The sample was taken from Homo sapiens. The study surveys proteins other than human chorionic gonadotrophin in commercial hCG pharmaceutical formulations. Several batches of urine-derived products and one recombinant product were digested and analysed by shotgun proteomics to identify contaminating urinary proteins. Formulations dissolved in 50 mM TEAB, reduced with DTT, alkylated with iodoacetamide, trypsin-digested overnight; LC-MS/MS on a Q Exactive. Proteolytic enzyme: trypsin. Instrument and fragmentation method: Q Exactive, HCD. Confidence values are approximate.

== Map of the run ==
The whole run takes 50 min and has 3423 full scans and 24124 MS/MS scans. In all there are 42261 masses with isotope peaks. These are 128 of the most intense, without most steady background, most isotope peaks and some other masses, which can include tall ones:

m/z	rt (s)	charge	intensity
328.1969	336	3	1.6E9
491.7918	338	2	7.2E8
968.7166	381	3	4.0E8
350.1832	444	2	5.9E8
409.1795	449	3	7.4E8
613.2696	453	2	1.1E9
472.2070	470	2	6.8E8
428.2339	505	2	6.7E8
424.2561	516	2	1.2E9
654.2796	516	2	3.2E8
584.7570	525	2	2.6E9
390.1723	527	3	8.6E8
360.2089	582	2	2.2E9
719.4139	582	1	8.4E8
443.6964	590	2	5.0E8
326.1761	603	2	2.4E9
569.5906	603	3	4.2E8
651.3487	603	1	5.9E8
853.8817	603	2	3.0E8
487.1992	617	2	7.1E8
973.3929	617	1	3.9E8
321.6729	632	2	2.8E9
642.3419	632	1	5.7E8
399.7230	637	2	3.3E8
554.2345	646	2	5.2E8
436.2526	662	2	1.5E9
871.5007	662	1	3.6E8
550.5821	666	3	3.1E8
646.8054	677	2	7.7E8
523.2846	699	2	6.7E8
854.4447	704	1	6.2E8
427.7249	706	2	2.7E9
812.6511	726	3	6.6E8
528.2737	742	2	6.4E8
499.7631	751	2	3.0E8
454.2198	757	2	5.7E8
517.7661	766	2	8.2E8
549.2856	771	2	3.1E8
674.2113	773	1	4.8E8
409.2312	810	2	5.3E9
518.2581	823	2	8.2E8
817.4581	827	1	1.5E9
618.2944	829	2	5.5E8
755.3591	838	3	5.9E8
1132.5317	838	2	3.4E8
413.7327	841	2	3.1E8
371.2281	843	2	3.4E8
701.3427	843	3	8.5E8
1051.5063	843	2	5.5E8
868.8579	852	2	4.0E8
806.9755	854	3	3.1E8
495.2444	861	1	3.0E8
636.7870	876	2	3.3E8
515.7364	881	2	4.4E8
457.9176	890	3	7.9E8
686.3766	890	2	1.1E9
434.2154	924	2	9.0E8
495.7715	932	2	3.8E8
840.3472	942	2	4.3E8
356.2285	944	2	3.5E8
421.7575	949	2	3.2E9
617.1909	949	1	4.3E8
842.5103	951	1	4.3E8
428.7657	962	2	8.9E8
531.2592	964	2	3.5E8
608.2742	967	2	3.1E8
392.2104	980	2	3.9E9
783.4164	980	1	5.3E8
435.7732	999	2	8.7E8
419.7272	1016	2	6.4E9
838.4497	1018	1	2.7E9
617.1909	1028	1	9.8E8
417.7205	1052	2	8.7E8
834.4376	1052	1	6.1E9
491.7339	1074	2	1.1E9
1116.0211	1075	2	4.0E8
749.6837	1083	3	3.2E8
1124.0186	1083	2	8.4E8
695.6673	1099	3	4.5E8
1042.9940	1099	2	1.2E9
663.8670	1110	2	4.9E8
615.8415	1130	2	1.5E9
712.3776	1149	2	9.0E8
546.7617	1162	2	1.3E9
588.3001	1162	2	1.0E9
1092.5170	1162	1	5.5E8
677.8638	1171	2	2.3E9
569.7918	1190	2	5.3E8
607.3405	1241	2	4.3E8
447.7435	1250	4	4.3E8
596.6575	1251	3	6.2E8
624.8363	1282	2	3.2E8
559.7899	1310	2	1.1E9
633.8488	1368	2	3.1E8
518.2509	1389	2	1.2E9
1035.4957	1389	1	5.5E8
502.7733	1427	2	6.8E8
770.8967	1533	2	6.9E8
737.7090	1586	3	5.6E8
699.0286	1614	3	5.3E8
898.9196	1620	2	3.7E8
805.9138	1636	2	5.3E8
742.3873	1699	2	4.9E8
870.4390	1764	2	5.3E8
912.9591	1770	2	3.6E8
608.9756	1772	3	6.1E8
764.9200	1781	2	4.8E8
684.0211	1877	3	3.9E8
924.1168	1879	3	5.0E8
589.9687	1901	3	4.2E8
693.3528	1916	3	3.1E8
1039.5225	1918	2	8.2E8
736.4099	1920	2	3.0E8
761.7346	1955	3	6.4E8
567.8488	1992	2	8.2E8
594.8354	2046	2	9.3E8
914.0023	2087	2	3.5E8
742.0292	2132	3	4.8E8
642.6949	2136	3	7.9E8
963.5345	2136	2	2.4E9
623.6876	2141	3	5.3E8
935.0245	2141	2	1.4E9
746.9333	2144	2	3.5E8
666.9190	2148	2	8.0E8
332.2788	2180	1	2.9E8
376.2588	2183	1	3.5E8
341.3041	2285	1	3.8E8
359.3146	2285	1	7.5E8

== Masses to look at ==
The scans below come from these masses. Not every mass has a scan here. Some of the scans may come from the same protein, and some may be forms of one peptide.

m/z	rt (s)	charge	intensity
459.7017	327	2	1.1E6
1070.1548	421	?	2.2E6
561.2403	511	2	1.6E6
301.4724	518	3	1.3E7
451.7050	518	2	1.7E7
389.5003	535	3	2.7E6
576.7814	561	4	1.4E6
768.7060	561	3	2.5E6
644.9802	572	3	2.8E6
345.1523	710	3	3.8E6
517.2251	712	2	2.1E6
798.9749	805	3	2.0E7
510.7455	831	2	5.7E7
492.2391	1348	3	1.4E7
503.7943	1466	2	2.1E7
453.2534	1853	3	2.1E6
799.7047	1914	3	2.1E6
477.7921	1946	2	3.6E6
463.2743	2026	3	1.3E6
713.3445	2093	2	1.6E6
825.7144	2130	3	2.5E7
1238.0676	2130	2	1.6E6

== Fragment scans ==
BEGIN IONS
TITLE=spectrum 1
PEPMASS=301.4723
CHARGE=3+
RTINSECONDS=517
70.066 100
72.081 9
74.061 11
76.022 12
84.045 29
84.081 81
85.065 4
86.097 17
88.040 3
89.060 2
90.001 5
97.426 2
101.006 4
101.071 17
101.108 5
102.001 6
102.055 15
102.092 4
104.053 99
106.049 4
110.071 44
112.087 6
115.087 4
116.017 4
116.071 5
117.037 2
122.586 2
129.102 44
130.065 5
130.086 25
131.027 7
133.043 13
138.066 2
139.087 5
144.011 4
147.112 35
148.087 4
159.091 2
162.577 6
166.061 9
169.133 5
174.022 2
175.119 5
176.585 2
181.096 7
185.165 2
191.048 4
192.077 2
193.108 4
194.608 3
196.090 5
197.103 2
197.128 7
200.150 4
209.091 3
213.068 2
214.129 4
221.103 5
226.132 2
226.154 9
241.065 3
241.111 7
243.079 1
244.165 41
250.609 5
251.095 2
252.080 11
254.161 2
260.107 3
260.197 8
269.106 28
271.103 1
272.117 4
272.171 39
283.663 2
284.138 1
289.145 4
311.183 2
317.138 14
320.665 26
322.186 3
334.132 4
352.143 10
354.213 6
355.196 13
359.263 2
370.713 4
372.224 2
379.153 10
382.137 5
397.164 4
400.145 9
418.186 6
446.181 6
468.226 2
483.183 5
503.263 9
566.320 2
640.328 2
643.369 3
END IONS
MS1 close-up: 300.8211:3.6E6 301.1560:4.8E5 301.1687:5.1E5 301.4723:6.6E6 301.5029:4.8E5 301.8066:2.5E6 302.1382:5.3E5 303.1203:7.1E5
First choice: MMHMQPK, 0.98
Protein: Prosaposin (PSAP, P07602)
Assigned peaks:
| m/z | ion |
|---|---|
| 70.066 | imm(P) |
| 104.053 | imm(M) |
| 84.081 | imm(K-NH3) |
| 129.102 | y(1)-H2O |
| 110.071 | imm(H) |
| 244.165 | y(2) |
| 147.112 | y(1) |
| 84.045 | imm(Q-NH3) |
| 269.106 | int(MH) |
| 320.665 | y(5)++ |
| 130.086 | y(1)-NH3 |
| 101.071 | imm(Q) |
| 355.196 | y(3)-NH3 |
| 74.061 | y(1)++ |
| 226.154 | y(2)-H2O |
| 400.145 | b(3) |
| 503.263 | y(4) |
| 241.111 | int(MH-CO) |
| 354.213 | y(3)-H2O |
| 382.137 | b(3)-H2O |
| 101.108 | imm(K) |
| 397.164 | int(HMQ) |
| 260.107 | int(MQ) |
| 640.328 | y(5) |
| 372.224 | y(3) |
| 122.586 | y(2)++ |

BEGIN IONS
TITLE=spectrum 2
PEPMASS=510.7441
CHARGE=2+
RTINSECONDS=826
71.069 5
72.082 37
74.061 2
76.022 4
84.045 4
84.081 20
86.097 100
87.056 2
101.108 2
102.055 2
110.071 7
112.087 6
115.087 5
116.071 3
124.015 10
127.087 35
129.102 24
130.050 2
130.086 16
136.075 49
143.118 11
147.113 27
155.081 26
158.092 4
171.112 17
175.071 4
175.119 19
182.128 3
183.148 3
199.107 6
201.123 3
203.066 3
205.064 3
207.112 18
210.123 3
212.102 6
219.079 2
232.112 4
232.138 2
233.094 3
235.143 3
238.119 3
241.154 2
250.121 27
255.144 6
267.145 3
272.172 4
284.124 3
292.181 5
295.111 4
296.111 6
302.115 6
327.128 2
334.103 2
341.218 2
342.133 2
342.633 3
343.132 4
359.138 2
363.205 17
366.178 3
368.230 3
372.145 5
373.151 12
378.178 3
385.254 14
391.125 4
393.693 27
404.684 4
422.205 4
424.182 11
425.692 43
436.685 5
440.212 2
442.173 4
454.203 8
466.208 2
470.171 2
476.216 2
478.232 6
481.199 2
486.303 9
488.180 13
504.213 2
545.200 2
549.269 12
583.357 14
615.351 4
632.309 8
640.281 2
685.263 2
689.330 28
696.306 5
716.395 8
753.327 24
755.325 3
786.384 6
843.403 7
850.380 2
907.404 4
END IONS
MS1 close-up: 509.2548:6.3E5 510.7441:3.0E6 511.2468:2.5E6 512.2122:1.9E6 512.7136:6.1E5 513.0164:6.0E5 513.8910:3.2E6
First choice: LGPGM[Oxidation]ADICK, 0.99
Protein: Prosaposin (PSAP, P07602)
Assigned peaks:
| m/z | ion |
|---|---|
| 86.097 | imm(L/I) |
| 425.692 | y(8)++ |
| 689.330 | y(7)-CH4SO |
| 393.693 | y(8)-CH4SO++ |
| 250.121 | y(2) |
| 147.113 | y(1) |
| 753.327 | y(7) |
| 129.102 | y(1)-H2O |
| 84.081 | imm(K-NH3) |
| 363.205 | y(3) |
| 171.112 | b(2) |
| 130.086 | y(1)-NH3 |
| 488.180 | int(PGM[Oxidation]AD) |
| 373.151 | int(PGM[Oxidation]A) |
| 549.269 | y(5) |
| 143.118 | a(2) |
| 454.203 | y(9)++ |
| 632.309 | y(6)-CH4SO |
| 843.403 | y(9)-CH4SO |
| 212.102 | int(GPG) |
| 302.115 | int(PGM[Oxidation]) |
| 478.232 | y(4) |
| 786.384 | y(8)-CH4SO |
| 696.306 | y(6) |
| 422.205 | y(9)-CH4SO++ |
| 391.125 | int(GM[Oxidation]AD) |
| 232.112 | y(2)-H2O |
| 907.404 | y(9) |
| 233.094 | y(2)-NH3 |
| 850.380 | y(8) |
| 101.108 | imm(K) |
| 359.138 | int(GPGM[Oxidation]) |

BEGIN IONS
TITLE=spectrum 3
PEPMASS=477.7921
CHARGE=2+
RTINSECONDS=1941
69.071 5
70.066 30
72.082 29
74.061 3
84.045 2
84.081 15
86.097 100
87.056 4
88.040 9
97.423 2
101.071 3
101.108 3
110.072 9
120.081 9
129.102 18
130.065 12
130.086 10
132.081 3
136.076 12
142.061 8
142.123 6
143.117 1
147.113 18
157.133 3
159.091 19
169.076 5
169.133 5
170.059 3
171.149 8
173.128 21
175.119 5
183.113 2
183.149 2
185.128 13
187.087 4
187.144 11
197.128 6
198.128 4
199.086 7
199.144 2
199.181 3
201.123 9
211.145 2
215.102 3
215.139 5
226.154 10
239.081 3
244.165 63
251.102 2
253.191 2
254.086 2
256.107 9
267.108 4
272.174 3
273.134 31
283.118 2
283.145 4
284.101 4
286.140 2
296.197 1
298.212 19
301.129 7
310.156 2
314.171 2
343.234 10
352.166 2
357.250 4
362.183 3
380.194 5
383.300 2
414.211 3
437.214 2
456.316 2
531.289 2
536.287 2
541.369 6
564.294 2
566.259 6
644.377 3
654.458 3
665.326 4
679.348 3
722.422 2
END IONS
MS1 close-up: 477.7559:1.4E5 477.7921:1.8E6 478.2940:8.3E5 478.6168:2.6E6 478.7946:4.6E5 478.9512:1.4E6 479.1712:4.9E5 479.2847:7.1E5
First choice: NWIALIPK, 0.90
Protein: RING finger protein 150 (RNF150, Q9ULK6)
Assigned peaks:
| m/z | ion |
|---|---|
| 86.097 | imm(L/I) |
| 244.165 | y(2) |
| 273.134 | a(2) |
| 70.066 | imm(P) |
| 298.212 | int(IAL) |
| 159.091 | imm(W) |
| 147.113 | y(1) |
| 129.102 | y(1)-H2O |
| 84.081 | imm(K-NH3) |
| 185.128 | int(IA) |
| 226.154 | y(2)-H2O |
| 130.086 | y(1)-NH3 |
| 301.129 | b(2) |
| 541.369 | y(5) |
| 87.056 | a(1) |
| 357.250 | y(3) |
| 284.101 | b(2)-NH3 |
| 101.108 | imm(K) |
| 414.211 | b(3) |
| 654.458 | y(6) |
| 157.133 | int(IA-CO) |
| 283.118 | b(2)-H2O |
| 183.149 | int(IP-CO) |
| 211.145 | int(IP) |

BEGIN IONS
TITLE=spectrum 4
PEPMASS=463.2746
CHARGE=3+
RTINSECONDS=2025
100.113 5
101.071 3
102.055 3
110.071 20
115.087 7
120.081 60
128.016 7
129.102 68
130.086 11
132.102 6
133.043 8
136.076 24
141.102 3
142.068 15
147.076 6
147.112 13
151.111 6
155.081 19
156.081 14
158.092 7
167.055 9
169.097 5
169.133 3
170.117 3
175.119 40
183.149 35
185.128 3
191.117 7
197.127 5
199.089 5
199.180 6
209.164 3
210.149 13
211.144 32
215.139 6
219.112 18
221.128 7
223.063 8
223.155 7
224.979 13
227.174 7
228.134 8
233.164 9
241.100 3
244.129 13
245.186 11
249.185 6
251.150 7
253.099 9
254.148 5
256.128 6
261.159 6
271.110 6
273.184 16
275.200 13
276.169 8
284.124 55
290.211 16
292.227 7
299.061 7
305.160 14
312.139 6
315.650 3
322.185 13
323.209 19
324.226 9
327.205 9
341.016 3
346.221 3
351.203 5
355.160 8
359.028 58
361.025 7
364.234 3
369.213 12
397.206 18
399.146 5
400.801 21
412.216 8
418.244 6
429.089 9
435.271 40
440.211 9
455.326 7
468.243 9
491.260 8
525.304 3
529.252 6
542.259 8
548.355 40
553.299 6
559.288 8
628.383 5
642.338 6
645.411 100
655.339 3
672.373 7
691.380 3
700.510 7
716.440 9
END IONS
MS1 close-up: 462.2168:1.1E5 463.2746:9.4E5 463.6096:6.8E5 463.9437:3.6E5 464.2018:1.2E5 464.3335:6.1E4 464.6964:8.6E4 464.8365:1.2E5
First choice: FKPGEIAPLLFR, 0.98
Protein: Osteoclast-associated immunoglobulin-like receptor (OSCAR, Q8IYS5)
Assigned peaks:
| m/z | ion |
|---|---|
| 645.411 | y(5) |
| 120.081 | imm(F) |
| 284.124 | int(PGE) |
| 435.271 | y(3) |
| 548.355 | y(4) |
| 175.119 | y(1) |
| 323.209 | y(5)++ |
| 397.206 | int(PGEI) |
| 305.160 | y(2)-NH3 |
| 322.185 | y(2) |
| 716.440 | y(6) |
| 468.243 | int(PGEIA) |
| 324.226 | int(PLL) |
| 559.288 | b(5) |
| 542.259 | b(5)-NH3 |
| 276.169 | b(2) |
| 412.216 | b(8)-NH3++ |
| 158.092 | y(1)-NH3 |
| 672.373 | b(6) |
| 418.244 | y(3)-NH3 |
| 628.383 | y(5)-NH3 |
| 102.055 | imm(E) |
| 655.339 | b(6)-NH3 |
| 525.304 | b(10)-NH3++ |

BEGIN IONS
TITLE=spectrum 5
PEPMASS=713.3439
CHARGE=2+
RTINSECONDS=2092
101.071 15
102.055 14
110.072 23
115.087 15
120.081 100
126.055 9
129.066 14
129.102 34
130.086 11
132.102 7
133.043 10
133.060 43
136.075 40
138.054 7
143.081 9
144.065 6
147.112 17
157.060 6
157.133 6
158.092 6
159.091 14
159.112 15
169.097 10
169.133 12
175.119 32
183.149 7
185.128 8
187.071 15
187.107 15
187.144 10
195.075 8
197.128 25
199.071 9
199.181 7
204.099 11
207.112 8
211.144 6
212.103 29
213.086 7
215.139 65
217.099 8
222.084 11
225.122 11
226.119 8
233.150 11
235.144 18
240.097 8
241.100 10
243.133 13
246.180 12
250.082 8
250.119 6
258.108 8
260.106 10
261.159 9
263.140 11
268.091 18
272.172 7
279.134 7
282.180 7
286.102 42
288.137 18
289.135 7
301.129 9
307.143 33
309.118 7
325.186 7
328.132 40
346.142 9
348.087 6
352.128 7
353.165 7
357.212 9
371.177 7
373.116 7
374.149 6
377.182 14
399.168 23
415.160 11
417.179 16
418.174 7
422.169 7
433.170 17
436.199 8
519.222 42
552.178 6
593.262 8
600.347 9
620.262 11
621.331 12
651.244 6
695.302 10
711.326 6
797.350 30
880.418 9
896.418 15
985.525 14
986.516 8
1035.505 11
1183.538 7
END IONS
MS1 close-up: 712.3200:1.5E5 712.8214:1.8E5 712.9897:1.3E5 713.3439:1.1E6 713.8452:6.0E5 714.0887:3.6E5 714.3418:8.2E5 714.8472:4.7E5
First choice: EICALVGFCDEVK, 0.99
Protein: Prosaposin (PSAP, P07602)
Assigned peaks:
| m/z | ion |
|---|---|
| 120.081 | imm(F) |
| 215.139 | a(2) |
| 328.132 | b(3)-H2O |
| 129.102 | y(1)-H2O |
| 797.350 | y(7) |
| 399.168 | b(4)-H2O |
| 288.137 | int(ICA) |
| 147.112 | y(1) |
| 417.179 | b(4) |
| 896.418 | y(8) |
| 102.055 | a(1) |
| 243.133 | b(2) |
| 246.180 | y(2) |
| 130.086 | y(1)-NH3 |
| 225.122 | b(2)-H2O |
| 357.212 | y(3)-H2O |
| 346.142 | b(3) |
| 593.262 | y(5) |
| 1183.538 | y(11) |
| 348.087 | int(CDE) |

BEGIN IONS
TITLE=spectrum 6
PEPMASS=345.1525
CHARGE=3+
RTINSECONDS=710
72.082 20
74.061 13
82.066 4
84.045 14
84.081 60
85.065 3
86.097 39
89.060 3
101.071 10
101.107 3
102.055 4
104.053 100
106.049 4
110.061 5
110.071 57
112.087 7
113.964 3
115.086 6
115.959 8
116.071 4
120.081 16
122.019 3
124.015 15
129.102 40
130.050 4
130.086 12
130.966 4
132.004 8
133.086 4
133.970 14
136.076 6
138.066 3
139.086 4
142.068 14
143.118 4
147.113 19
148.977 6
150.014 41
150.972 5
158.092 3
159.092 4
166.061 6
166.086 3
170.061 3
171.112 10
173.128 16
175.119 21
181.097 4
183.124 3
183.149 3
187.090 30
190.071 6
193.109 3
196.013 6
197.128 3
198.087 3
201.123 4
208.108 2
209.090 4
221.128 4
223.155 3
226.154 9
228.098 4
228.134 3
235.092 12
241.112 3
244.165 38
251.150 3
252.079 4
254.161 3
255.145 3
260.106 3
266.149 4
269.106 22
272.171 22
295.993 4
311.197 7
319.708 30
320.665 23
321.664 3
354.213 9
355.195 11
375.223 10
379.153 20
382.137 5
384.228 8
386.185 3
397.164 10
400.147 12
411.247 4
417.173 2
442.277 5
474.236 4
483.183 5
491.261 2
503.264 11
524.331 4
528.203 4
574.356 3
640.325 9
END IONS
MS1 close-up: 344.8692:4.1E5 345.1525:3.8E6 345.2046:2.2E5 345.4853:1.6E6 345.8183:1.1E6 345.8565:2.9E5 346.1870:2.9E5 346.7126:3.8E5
Relative to scan 1, this peptide measures about 131.04 Da heavier. Recurring here: that scan's y(1), y(1)++, y(2), y(4), y(5) and y(5)++.
First choice: MMMHMQPK, 0.99
Protein: Prosaposin (PSAP, P07602)
Assigned peaks:
| m/z | ion |
|---|---|
| 104.053 | imm(M) |
| 84.081 | imm(K-NH3) |
| 110.071 | imm(H) |
| 129.102 | y(1)-H2O |
| 244.165 | y(2) |
| 320.665 | y(5)++ |
| 147.113 | y(1) |
| 84.045 | imm(Q-NH3) |
| 74.061 | y(1)++ |
| 235.092 | a(2) |
| 130.086 | y(1)-NH3 |
| 400.147 | int(MMH) |
| 355.195 | y(3)-NH3 |
| 503.264 | y(4) |
| 101.071 | imm(Q) |
| 397.164 | int(HMQ) |
| 640.325 | y(5) |
| 354.213 | y(3)-H2O |
| 226.154 | y(2)-H2O |
| 528.203 | int(MHMQ) |
| 386.185 | y(6)++ |
| 101.107 | imm(K) |

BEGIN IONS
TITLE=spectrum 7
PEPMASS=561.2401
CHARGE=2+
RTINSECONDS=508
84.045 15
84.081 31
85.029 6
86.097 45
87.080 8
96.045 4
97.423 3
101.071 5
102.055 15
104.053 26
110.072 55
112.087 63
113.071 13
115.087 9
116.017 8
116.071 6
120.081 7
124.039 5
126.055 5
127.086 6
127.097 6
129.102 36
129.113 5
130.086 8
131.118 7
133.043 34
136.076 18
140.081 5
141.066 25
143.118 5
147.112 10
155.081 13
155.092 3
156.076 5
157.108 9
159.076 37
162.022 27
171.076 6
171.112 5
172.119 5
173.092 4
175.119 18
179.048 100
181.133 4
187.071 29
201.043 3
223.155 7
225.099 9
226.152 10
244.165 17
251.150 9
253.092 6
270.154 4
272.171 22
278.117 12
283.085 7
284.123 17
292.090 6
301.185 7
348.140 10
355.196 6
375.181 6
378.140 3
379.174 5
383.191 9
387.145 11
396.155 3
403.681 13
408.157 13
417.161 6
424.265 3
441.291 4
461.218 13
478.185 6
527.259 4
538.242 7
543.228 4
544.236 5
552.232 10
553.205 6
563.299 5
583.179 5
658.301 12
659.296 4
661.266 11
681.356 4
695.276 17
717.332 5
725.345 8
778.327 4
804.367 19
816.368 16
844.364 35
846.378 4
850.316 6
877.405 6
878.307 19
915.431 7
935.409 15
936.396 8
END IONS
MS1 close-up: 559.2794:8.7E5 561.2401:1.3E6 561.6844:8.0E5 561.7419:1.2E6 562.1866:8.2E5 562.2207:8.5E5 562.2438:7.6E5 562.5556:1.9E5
First choice: GEMSRPGEVC[Carbamidomethyl], 0.99
Protein: Prosaposin (PSAP, P07602)
Assigned peaks:
| m/z | ion |
|---|---|
| 179.048 | y(1) |
| 112.087 | imm(R-NH3) |
| 159.076 | a(2) |
| 844.364 | b(8) |
| 133.043 | imm(C(cam)) |
| 187.071 | b(2) |
| 104.053 | imm(M) |
| 804.367 | y(7) |
| 284.123 | int(PGE) |
| 816.368 | a(8) |
| 84.045 | imm(E-H2O) |
| 102.055 | imm(E) |
| 935.409 | y(8) |
| 278.117 | y(2) |
| 658.301 | b(6) |
| 552.232 | parent-H2O++ |
| 383.191 | int(PGEV) |
| 375.181 | int(MSR) |
| 129.113 | imm(R) |
| 717.332 | y(6) |
| 543.228 | b(5)-H2O |

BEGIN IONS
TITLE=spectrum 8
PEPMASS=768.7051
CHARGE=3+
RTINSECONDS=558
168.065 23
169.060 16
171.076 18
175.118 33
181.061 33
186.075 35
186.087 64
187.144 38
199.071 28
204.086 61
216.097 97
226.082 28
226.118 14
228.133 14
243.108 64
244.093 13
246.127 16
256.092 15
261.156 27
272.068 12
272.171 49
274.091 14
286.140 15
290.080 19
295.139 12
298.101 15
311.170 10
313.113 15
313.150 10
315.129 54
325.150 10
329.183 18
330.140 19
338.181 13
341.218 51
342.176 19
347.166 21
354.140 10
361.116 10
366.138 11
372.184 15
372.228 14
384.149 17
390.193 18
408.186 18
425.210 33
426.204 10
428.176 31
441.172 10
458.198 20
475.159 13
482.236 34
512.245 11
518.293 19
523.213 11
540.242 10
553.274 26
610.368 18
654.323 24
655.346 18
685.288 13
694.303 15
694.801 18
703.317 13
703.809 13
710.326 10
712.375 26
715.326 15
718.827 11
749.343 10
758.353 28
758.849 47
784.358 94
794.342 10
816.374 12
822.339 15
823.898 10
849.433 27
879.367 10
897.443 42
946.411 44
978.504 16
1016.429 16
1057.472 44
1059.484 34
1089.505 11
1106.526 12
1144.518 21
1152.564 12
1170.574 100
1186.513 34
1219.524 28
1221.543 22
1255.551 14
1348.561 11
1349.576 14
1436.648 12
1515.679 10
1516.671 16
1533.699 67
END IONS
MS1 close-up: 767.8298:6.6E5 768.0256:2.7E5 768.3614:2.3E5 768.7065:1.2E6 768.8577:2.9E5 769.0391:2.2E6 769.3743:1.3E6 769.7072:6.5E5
First choice: SQNQVTIPSQDQEHGHKENK, 0.99
Protein: Semenogelin-2 (SEMG2, Q02383)
Assigned peaks:
| m/z | ion |
|---|---|
| 216.097 | b(2) |
| 1533.699 | y(13) |
| 758.849 | y(13)-NH3++ |
| 428.176 | int(PSQD) |
| 199.071 | b(2)-NH3 |
| 758.353 | y(13)-H2O++ |
| 261.156 | y(2) |
| 849.433 | y(7) |
| 712.375 | y(6) |
| 1221.543 | y(10) |
| 458.198 | b(4) |
| 330.140 | b(3) |
| 342.176 | int(NQV) |
| 518.293 | y(4) |
| 329.183 | int(QVT) |
| 655.346 | y(5) |
| 390.193 | y(3) |
| 1516.671 | y(13)-NH3 |
| 372.184 | y(3)-H2O |
| 313.113 | b(3)-NH3 |
| 1436.648 | y(12) |
| 1106.526 | y(9) |
| 295.139 | int(PSQ-H2O) |
| 816.374 | b(15)-H2O++ |
| 1089.505 | y(9)-NH3 |
| 718.827 | y(12)++ |
| 441.172 | b(4)-NH3 |
| 823.898 | y(14)++ |
| 311.170 | int(QVT-H2O) |
| 313.150 | int(PSQ) |
| 1515.679 | y(13)-H2O |
| 540.242 | b(5)-NH3 |

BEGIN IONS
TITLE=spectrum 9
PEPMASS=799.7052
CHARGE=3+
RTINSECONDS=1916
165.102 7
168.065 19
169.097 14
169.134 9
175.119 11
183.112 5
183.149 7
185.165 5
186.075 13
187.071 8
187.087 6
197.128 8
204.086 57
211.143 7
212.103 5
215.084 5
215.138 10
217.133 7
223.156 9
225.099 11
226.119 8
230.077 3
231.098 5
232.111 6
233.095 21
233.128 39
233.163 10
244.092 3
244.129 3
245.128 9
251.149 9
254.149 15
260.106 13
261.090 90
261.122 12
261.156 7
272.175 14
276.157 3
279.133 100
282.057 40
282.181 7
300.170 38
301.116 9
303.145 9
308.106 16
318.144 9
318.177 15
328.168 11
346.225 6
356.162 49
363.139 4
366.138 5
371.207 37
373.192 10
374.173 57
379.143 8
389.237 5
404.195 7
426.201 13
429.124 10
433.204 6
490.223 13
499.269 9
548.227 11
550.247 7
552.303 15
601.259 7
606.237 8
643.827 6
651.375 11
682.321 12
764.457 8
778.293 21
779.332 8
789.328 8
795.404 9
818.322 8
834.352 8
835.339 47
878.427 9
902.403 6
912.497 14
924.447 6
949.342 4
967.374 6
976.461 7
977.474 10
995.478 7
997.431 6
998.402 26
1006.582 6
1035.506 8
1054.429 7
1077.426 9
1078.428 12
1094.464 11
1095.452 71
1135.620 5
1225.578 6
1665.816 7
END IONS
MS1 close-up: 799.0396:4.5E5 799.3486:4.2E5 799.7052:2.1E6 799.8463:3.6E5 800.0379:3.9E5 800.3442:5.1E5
First choice: unknown

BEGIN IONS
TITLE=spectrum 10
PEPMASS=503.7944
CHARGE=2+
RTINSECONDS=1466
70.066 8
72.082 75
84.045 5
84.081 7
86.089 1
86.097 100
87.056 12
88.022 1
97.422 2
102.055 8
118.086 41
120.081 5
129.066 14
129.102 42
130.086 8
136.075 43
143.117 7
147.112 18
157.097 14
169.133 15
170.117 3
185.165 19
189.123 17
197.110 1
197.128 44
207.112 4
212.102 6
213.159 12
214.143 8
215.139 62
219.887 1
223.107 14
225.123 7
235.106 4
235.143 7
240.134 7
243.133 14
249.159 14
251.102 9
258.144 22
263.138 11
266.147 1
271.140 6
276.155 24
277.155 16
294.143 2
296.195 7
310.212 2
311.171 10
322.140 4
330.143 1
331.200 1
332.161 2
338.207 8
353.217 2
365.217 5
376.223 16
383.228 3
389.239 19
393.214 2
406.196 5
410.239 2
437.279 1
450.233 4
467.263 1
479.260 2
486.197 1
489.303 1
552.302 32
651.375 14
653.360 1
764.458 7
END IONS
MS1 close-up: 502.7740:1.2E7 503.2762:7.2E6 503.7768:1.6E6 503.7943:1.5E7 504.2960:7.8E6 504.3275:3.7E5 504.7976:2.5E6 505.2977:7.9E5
First choice: EILVYLEK, 0.99
Protein: Prosaposin (PSAP, P07602)
Assigned peaks:
| m/z | ion |
|---|---|
| 86.097 | imm(L/I) |
| 72.082 | imm(V) |
| 215.139 | a(2) |
| 136.075 | imm(Y) |
| 129.102 | y(1)-H2O |
| 552.302 | y(4) |
| 276.155 | y(2) |
| 258.144 | y(2)-H2O |
| 185.165 | int(LV-CO) |
| 389.239 | y(3) |
| 147.112 | y(1) |
| 277.155 | int(YL) |
| 376.223 | int(LVY) |
| 243.133 | b(2) |
| 249.159 | int(YL-CO) |
| 651.375 | y(5) |
| 213.159 | int(LV) |
| 263.138 | int(VY) |
| 130.086 | y(1)-NH3 |
| 102.055 | a(1) |
| 338.207 | b(3)-H2O |
| 764.458 | y(6) |
| 235.143 | int(VY-CO) |
| 84.081 | imm(K-NH3) |
| 225.123 | b(2)-H2O |
| 84.045 | imm(E-H2O) |
| 406.196 | int(YLE) |
| 437.279 | b(4)-H2O |
| 489.303 | int(ILVY) |

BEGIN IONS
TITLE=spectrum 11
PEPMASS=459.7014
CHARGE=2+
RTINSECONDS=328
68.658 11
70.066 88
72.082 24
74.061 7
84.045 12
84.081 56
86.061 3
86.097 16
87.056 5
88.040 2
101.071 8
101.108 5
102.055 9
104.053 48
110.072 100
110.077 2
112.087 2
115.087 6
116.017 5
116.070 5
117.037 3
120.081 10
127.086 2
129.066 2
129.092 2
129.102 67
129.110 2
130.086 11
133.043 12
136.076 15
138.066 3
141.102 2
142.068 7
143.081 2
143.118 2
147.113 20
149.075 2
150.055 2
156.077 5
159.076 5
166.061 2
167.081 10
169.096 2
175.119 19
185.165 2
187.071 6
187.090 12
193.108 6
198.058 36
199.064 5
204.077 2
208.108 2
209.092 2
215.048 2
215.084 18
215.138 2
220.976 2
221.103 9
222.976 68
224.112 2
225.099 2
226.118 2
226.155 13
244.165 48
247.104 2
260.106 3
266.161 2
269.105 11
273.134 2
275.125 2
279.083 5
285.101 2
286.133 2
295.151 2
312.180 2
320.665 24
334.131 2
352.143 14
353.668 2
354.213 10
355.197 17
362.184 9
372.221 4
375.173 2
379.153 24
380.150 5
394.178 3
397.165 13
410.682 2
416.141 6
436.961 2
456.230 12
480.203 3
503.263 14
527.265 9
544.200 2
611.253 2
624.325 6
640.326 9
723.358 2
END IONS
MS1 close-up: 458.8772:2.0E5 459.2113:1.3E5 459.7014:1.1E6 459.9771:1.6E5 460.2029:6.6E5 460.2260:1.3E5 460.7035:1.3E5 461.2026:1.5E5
Compared with scan 1, the neutral mass is about 15.99 Da heavier. Shared peaks include that scan's y(1), y(2), y(3), y(4), y(5) and y(5)++. Moved by the same mass: that scan's b(3) to 416.141.
First choice: MM[Oxidation]HMQPK, 0.60 or M[Oxidation]MHMQPK, 0.35
Protein: Prosaposin (PSAP, P07602)
Assigned peaks (top candidate):
| m/z | ion |
|---|---|
| 110.072 | imm(H) |
| 70.066 | imm(P) |
| 129.102 | y(1)-H2O |
| 84.081 | imm(K-NH3) |
| 104.053 | imm(M) |
| 244.165 | y(2) |
| 320.665 | y(5)++ |
| 147.113 | y(1) |
| 215.084 | b(2)-CH4SO |
| 355.197 | y(3)-NH3 |
| 352.143 | b(3)-CH4SO |
| 503.263 | y(4) |
| 226.155 | y(2)-H2O |
| 397.165 | int(HMQ) |
| 84.045 | imm(Q-NH3) |
| 130.086 | y(1)-NH3 |
| 354.213 | y(3)-H2O |
| 640.326 | y(5) |
| 362.184 | y(6)-CH4SO++ |
| 101.071 | imm(Q) |
| 416.141 | b(3) |
| 101.108 | imm(K) |
| 279.083 | b(2) |
| 372.221 | y(3) |
| 394.178 | y(6)++ |
| 544.200 | int(M[Oxidation]HMQ) |
| 723.358 | y(6)-CH4SO |

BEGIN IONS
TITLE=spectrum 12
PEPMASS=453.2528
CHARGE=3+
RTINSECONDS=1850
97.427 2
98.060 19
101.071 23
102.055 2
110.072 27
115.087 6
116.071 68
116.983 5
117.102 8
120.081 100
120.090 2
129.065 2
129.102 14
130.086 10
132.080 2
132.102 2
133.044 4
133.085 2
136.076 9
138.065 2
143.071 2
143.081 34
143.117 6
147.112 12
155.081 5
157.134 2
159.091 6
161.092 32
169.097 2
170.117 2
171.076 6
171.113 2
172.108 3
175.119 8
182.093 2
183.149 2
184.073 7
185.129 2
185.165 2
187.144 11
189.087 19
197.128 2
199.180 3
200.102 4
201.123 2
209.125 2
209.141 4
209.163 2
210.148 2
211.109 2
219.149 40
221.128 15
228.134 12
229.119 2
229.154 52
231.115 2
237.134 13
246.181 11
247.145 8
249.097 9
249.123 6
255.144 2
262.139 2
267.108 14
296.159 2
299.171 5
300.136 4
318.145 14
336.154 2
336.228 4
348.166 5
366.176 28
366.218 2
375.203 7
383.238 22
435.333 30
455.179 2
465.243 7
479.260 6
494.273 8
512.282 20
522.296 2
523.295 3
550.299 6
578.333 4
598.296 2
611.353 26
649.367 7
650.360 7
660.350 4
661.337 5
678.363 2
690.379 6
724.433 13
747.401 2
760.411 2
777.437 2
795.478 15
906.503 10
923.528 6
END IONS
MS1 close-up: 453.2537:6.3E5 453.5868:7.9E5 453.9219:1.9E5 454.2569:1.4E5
First choice: STFVQALVEHVK, 0.99
Protein: Prosaposin (PSAP, P07602)
Assigned peaks:
| m/z | ion |
|---|---|
| 120.081 | imm(F) |
| 229.154 | y(2)-NH3 |
| 219.149 | int(FV-CO) |
| 161.092 | a(2) |
| 366.176 | int(VEH) |
| 110.072 | imm(H) |
| 611.353 | y(5) |
| 101.071 | imm(Q) |
| 383.238 | y(3) |
| 512.282 | y(4) |
| 189.087 | b(2) |
| 795.478 | y(7) |
| 221.128 | int(TF-CO) |
| 129.102 | y(1)-H2O |
| 318.145 | b(3)-H2O |
| 267.108 | int(EH) |
| 724.433 | y(6) |
| 237.134 | int(HV) |
| 147.112 | y(1) |
| 228.134 | int(VQ) |
| 246.181 | y(2) |
| 906.503 | y(8)-NH3 |
| 130.086 | y(1)-NH3 |
| 249.097 | int(EH-H2O) |
| 247.145 | int(FV) |
| 494.273 | y(4)-H2O |
| 465.243 | int(VEHV) |
| 375.203 | int(FVQ) |
| 171.076 | b(2)-H2O |
| 249.123 | int(TF) |
| 923.528 | y(8) |
| 479.260 | int(LVEH) |
| 348.166 | int(VEH-H2O) |
| 299.171 | int(VQA) |
| 209.141 | int(HV-CO) |
| 200.102 | int(QA) |
| 172.108 | int(QA-CO) |
| 201.123 | int(VE-CO) |
| 336.154 | b(3) |
| 229.119 | int(VE) |
| 157.134 | int(AL-CO) |
| 185.129 | int(AL) |
| 747.401 | b(7) |
| 102.055 | imm(E) |
| 211.109 | int(VE-H2O) |

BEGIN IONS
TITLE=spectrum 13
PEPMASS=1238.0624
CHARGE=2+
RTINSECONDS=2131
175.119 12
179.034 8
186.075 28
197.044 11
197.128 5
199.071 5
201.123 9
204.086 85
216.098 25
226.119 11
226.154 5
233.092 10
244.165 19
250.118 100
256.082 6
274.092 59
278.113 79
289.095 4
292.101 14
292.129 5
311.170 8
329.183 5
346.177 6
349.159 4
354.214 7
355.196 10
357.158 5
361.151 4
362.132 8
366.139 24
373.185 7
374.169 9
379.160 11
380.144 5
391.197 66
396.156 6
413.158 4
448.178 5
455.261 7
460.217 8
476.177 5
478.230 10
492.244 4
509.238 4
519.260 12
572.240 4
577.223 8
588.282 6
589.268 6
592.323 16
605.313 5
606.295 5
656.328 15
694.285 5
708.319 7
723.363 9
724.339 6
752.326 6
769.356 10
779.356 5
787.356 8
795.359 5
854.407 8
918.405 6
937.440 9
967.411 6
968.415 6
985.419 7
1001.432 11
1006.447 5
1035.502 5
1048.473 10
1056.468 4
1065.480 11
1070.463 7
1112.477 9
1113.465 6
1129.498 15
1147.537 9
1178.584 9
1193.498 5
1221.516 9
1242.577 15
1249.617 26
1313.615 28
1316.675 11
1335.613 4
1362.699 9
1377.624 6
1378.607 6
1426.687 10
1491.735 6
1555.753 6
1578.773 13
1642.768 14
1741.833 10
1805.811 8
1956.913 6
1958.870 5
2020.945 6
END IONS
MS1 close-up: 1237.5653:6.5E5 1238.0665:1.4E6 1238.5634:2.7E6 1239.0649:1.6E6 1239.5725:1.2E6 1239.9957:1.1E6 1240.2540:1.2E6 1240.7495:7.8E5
First choice: NYISQYSEIAIQM[Oxidation]MMHM[Oxidation]QPK, 0.95
Protein: Prosaposin (PSAP, P07602)
Assigned peaks:
| m/z | ion |
|---|---|
| 250.118 | a(2) |
| 278.113 | b(2) |
| 391.197 | b(3) |
| 1313.615 | y(11)-CH4SO |
| 244.165 | y(2) |
| 592.323 | y(5)-CH4SO |
| 656.328 | y(5) |
| 1129.498 | y(9)-CH4SO |
| 1242.577 | y(10)-CH4SO |
| 1642.768 | y(14)-CH4SO |
| 519.260 | y(4) |
| 1001.432 | y(8)-CH4SO |
| 379.160 | int(SQY) |
| 478.230 | b(4) |
| 355.196 | y(3)-NH3 |
| 769.356 | b(6) |
| 723.363 | y(6)-CH4SO |
| 374.169 | b(3)-NH3 |
| 460.217 | b(4)-H2O |
| 362.132 | int(YSE-H2O) |
| 787.356 | y(6) |
| 311.170 | int(ISQ-H2O) |
| 854.407 | y(7)-CH4SO |
| 354.214 | y(3)-H2O |
| 373.185 | b(3)-H2O |
| 455.261 | y(4)-CH4SO |
| 985.419 | b(8) |
| 589.268 | b(5)-NH3 |
| 752.326 | b(6)-NH3 |
| 968.415 | b(8)-NH3 |
| 918.405 | y(7) |
| 1377.624 | y(11) |
| 1555.753 | y(13)-CH4SO |
| 588.282 | b(5)-H2O |
| 2020.945 | y(17)-CH4SO |
| 967.411 | b(8)-H2O |
| 606.295 | b(5) |
| 226.154 | y(2)-H2O |
| 380.144 | int(YSE) |
| 1193.498 | y(9) |
| 329.183 | int(ISQ) |
| 361.151 | int(SQY-H2O) |
| 492.244 | int(YISQ) |
| 413.158 | int(HM[Oxidation]Q) |

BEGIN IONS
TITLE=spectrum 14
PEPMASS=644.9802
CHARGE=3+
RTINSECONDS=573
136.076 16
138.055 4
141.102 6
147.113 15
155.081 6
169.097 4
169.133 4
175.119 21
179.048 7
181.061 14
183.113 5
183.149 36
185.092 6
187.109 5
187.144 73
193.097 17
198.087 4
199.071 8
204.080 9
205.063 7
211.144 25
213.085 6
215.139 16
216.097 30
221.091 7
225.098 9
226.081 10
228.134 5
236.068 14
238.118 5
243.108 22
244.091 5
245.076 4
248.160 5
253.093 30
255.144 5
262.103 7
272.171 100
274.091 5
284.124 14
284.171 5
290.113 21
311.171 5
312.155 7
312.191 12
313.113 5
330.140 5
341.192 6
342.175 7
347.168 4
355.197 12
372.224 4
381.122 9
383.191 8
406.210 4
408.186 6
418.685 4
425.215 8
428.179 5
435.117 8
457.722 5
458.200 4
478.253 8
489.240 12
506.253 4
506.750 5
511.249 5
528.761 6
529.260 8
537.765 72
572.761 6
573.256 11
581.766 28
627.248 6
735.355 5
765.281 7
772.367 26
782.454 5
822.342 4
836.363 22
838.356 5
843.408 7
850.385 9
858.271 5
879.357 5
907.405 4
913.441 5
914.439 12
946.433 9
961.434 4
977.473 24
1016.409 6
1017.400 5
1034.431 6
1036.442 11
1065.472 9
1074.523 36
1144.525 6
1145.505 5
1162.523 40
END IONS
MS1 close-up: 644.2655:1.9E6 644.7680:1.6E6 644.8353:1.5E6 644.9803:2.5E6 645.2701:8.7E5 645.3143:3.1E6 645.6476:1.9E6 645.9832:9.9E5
Compared with scan 8, the neutral mass is about 371.17 Da lighter. The peaks in common include that scan's b(2), b(3) and b(4). Moved by the same mass: scan 8's y(4) to 147.113 (y(1) here), y(5) to 284.171 (y(2) here), y(6) to 341.192 (y(3) here), y(7) to 478.253 (y(4) here), y(9) to 735.355 (y(6) here).
First choice: SQNQVTIPSQDQEHGHK, 0.99
Protein: Semenogelin-2 (SEMG2, Q02383)
Assigned peaks:
| m/z | ion |
|---|---|
| 1162.523 | y(10) |
| 216.097 | b(2) |
| 581.766 | y(10)++ |
| 147.113 | y(1) |
| 914.439 | y(16)-H2O++ |
| 573.256 | y(10)-NH3++ |
| 1065.472 | y(9) |
| 850.385 | y(7) |
| 199.071 | b(2)-NH3 |
| 478.253 | y(4) |
| 572.761 | y(10)-H2O++ |
| 1144.525 | y(10)-H2O |
| 341.192 | y(3) |
| 330.140 | b(3) |
| 313.113 | b(3)-NH3 |
| 284.171 | y(2) |
| 735.355 | y(6) |
| 1145.505 | y(10)-NH3 |
| 458.200 | b(4) |
| 198.087 | b(2)-H2O |

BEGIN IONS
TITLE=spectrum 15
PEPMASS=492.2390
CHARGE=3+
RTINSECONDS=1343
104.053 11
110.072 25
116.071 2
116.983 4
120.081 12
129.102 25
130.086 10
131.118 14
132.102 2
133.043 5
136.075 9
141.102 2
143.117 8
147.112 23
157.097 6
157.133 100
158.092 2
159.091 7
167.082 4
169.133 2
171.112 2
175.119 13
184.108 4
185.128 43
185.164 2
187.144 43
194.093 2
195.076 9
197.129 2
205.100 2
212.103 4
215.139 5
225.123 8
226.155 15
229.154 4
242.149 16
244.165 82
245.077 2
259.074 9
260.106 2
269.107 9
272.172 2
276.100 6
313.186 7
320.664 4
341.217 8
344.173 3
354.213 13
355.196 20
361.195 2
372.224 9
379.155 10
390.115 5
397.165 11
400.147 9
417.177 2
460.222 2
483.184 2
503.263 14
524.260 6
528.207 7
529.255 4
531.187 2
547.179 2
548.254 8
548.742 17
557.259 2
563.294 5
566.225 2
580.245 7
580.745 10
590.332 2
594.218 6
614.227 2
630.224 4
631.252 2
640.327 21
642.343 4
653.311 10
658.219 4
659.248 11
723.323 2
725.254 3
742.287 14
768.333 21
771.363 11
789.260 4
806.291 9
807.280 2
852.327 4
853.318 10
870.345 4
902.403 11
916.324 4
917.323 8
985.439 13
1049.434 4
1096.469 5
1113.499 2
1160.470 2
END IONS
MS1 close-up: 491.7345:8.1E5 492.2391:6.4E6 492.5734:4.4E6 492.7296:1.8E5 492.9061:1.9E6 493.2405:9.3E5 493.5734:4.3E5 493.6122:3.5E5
Against scan 6, the neutral mass is about 441.26 Da heavier. The peaks in common include that scan's y(1), y(2), y(4), y(5) and y(5)++.
First choice: IAIQM[Oxidation]MMHMQPK, 0.95
Protein: Prosaposin (PSAP, P07602)
Assigned peaks:
| m/z | ion |
|---|---|
| 157.133 | a(2) |
| 244.165 | y(2) |
| 185.128 | b(2) |
| 129.102 | y(1)-H2O |
| 110.072 | imm(H) |
| 147.112 | y(1) |
| 640.327 | y(5) |
| 355.196 | y(3)-NH3 |
| 242.149 | int(IQ) |
| 226.155 | y(2)-H2O |
| 503.263 | y(4) |
| 985.439 | y(8)-CH4SO |
| 354.213 | y(3)-H2O |
| 902.403 | y(7) |
| 397.165 | int(HMQ) |
| 104.053 | imm(M) |
| 771.363 | y(6) |
| 130.086 | y(1)-NH3 |
| 580.745 | y(9)-NH3++ |
| 269.107 | int(MH) |
| 400.147 | int(MMH) |
| 372.224 | y(3) |
| 528.207 | int(MHMQ) |
| 313.186 | int(AIQ) |
| 276.100 | int(QM[Oxidation]) |
| 1049.434 | y(8) |
| 320.664 | y(5)++ |
| 547.179 | int(M[Oxidation]MMH) |
| 260.106 | int(MQ) |
| 1160.470 | y(9)-NH3 |
| 1113.499 | y(9)-CH4SO |
| 460.222 | int(AIQM[Oxidation]) |
| 531.187 | int(MMHM) |

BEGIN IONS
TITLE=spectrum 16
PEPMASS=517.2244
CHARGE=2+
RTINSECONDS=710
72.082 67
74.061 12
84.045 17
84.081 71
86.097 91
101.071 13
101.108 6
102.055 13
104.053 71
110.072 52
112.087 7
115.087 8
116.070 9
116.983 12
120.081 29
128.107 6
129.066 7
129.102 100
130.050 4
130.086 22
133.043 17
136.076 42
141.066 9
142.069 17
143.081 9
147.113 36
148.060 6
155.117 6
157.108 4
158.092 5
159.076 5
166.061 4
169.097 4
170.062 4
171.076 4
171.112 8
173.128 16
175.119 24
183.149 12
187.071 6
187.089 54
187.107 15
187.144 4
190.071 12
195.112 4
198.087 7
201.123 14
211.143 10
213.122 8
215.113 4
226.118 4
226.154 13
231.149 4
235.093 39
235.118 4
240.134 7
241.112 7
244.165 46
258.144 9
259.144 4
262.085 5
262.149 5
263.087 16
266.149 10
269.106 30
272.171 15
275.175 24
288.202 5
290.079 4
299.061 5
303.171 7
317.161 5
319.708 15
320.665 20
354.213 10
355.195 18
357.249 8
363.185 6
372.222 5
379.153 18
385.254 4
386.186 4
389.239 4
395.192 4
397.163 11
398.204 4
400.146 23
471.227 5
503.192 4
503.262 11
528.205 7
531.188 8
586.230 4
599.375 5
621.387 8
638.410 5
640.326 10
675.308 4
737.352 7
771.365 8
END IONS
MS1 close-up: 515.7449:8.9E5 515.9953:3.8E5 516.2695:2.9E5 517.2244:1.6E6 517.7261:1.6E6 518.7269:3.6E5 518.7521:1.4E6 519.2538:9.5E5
Same neutral mass as scan 6, in a different charge state and at about the same time. Shared peaks include that scan's y(1), y(2), y(4), y(5), y(5)++ and y(6)++.
First choice: MMMHMQPK, 0.99
Protein: Prosaposin (PSAP, P07602)
Assigned peaks:
| m/z | ion |
|---|---|
| 129.102 | y(1)-H2O |
| 84.081 | imm(K-NH3) |
| 104.053 | imm(M) |
| 110.072 | imm(H) |
| 244.165 | y(2) |
| 235.093 | a(2) |
| 147.113 | y(1) |
| 400.146 | int(MMH) |
| 130.086 | y(1)-NH3 |
| 320.665 | y(5)++ |
| 355.195 | y(3)-NH3 |
| 84.045 | imm(Q-NH3) |
| 263.087 | b(2) |
| 101.071 | imm(Q) |
| 226.154 | y(2)-H2O |
| 503.262 | y(4) |
| 397.163 | int(HMQ) |
| 640.326 | y(5) |
| 354.213 | y(3)-H2O |
| 771.365 | y(6) |
| 531.188 | b(4) |
| 528.205 | int(MHMQ) |
| 101.108 | imm(K) |
| 372.222 | y(3) |
| 386.186 | y(6)++ |
| 503.192 | a(4) |

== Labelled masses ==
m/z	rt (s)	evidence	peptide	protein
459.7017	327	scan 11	MM[Oxidation]HMQPK (site uncertain)	PSAP
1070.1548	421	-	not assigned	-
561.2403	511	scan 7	GEMSRPGEVC[Carbamidomethyl]	PSAP
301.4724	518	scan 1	MMHMQPK	PSAP
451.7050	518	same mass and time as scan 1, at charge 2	MMHMQPK	PSAP
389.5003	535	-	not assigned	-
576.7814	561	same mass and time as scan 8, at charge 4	SQNQVTIPSQDQEHGHKENK	SEMG2
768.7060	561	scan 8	SQNQVTIPSQDQEHGHKENK	SEMG2
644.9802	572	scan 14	SQNQVTIPSQDQEHGHK	SEMG2
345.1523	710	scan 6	MMMHMQPK	PSAP
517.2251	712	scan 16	MMMHMQPK	PSAP
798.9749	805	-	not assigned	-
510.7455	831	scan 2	LGPGM[Oxidation]ADICK	PSAP
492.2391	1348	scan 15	IAIQM[Oxidation]MMHMQPK	PSAP
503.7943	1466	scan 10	EILVYLEK	PSAP
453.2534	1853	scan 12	STFVQALVEHVK	PSAP
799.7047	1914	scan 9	not assigned	-
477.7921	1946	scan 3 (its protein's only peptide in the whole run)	NWIALIPK	RNF150 (rests on one peptide)
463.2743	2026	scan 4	FKPGEIAPLLFR	OSCAR
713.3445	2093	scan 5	EICALVGFCDEVK	PSAP
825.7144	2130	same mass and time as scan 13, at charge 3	NYISQYSEIAIQM[Oxidation]MMHM[Oxidation]QPK	PSAP
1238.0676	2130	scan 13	NYISQYSEIAIQM[Oxidation]MMHM[Oxidation]QPK	PSAP

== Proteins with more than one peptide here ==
- Scans 1, 2, 5, 6, 7, 10, 11, 12, 13, 15 and 16: 9 peptides of Prosaposin (PSAP, P07602). These scans cover residues 85-92, 123-132, 216-227 and 233-275 of its 524 residues.
- Scans 8 and 14: 2 peptides of Semenogelin-2 (SEMG2, Q02383). These scans cover residues 446-465 of its 582 residues.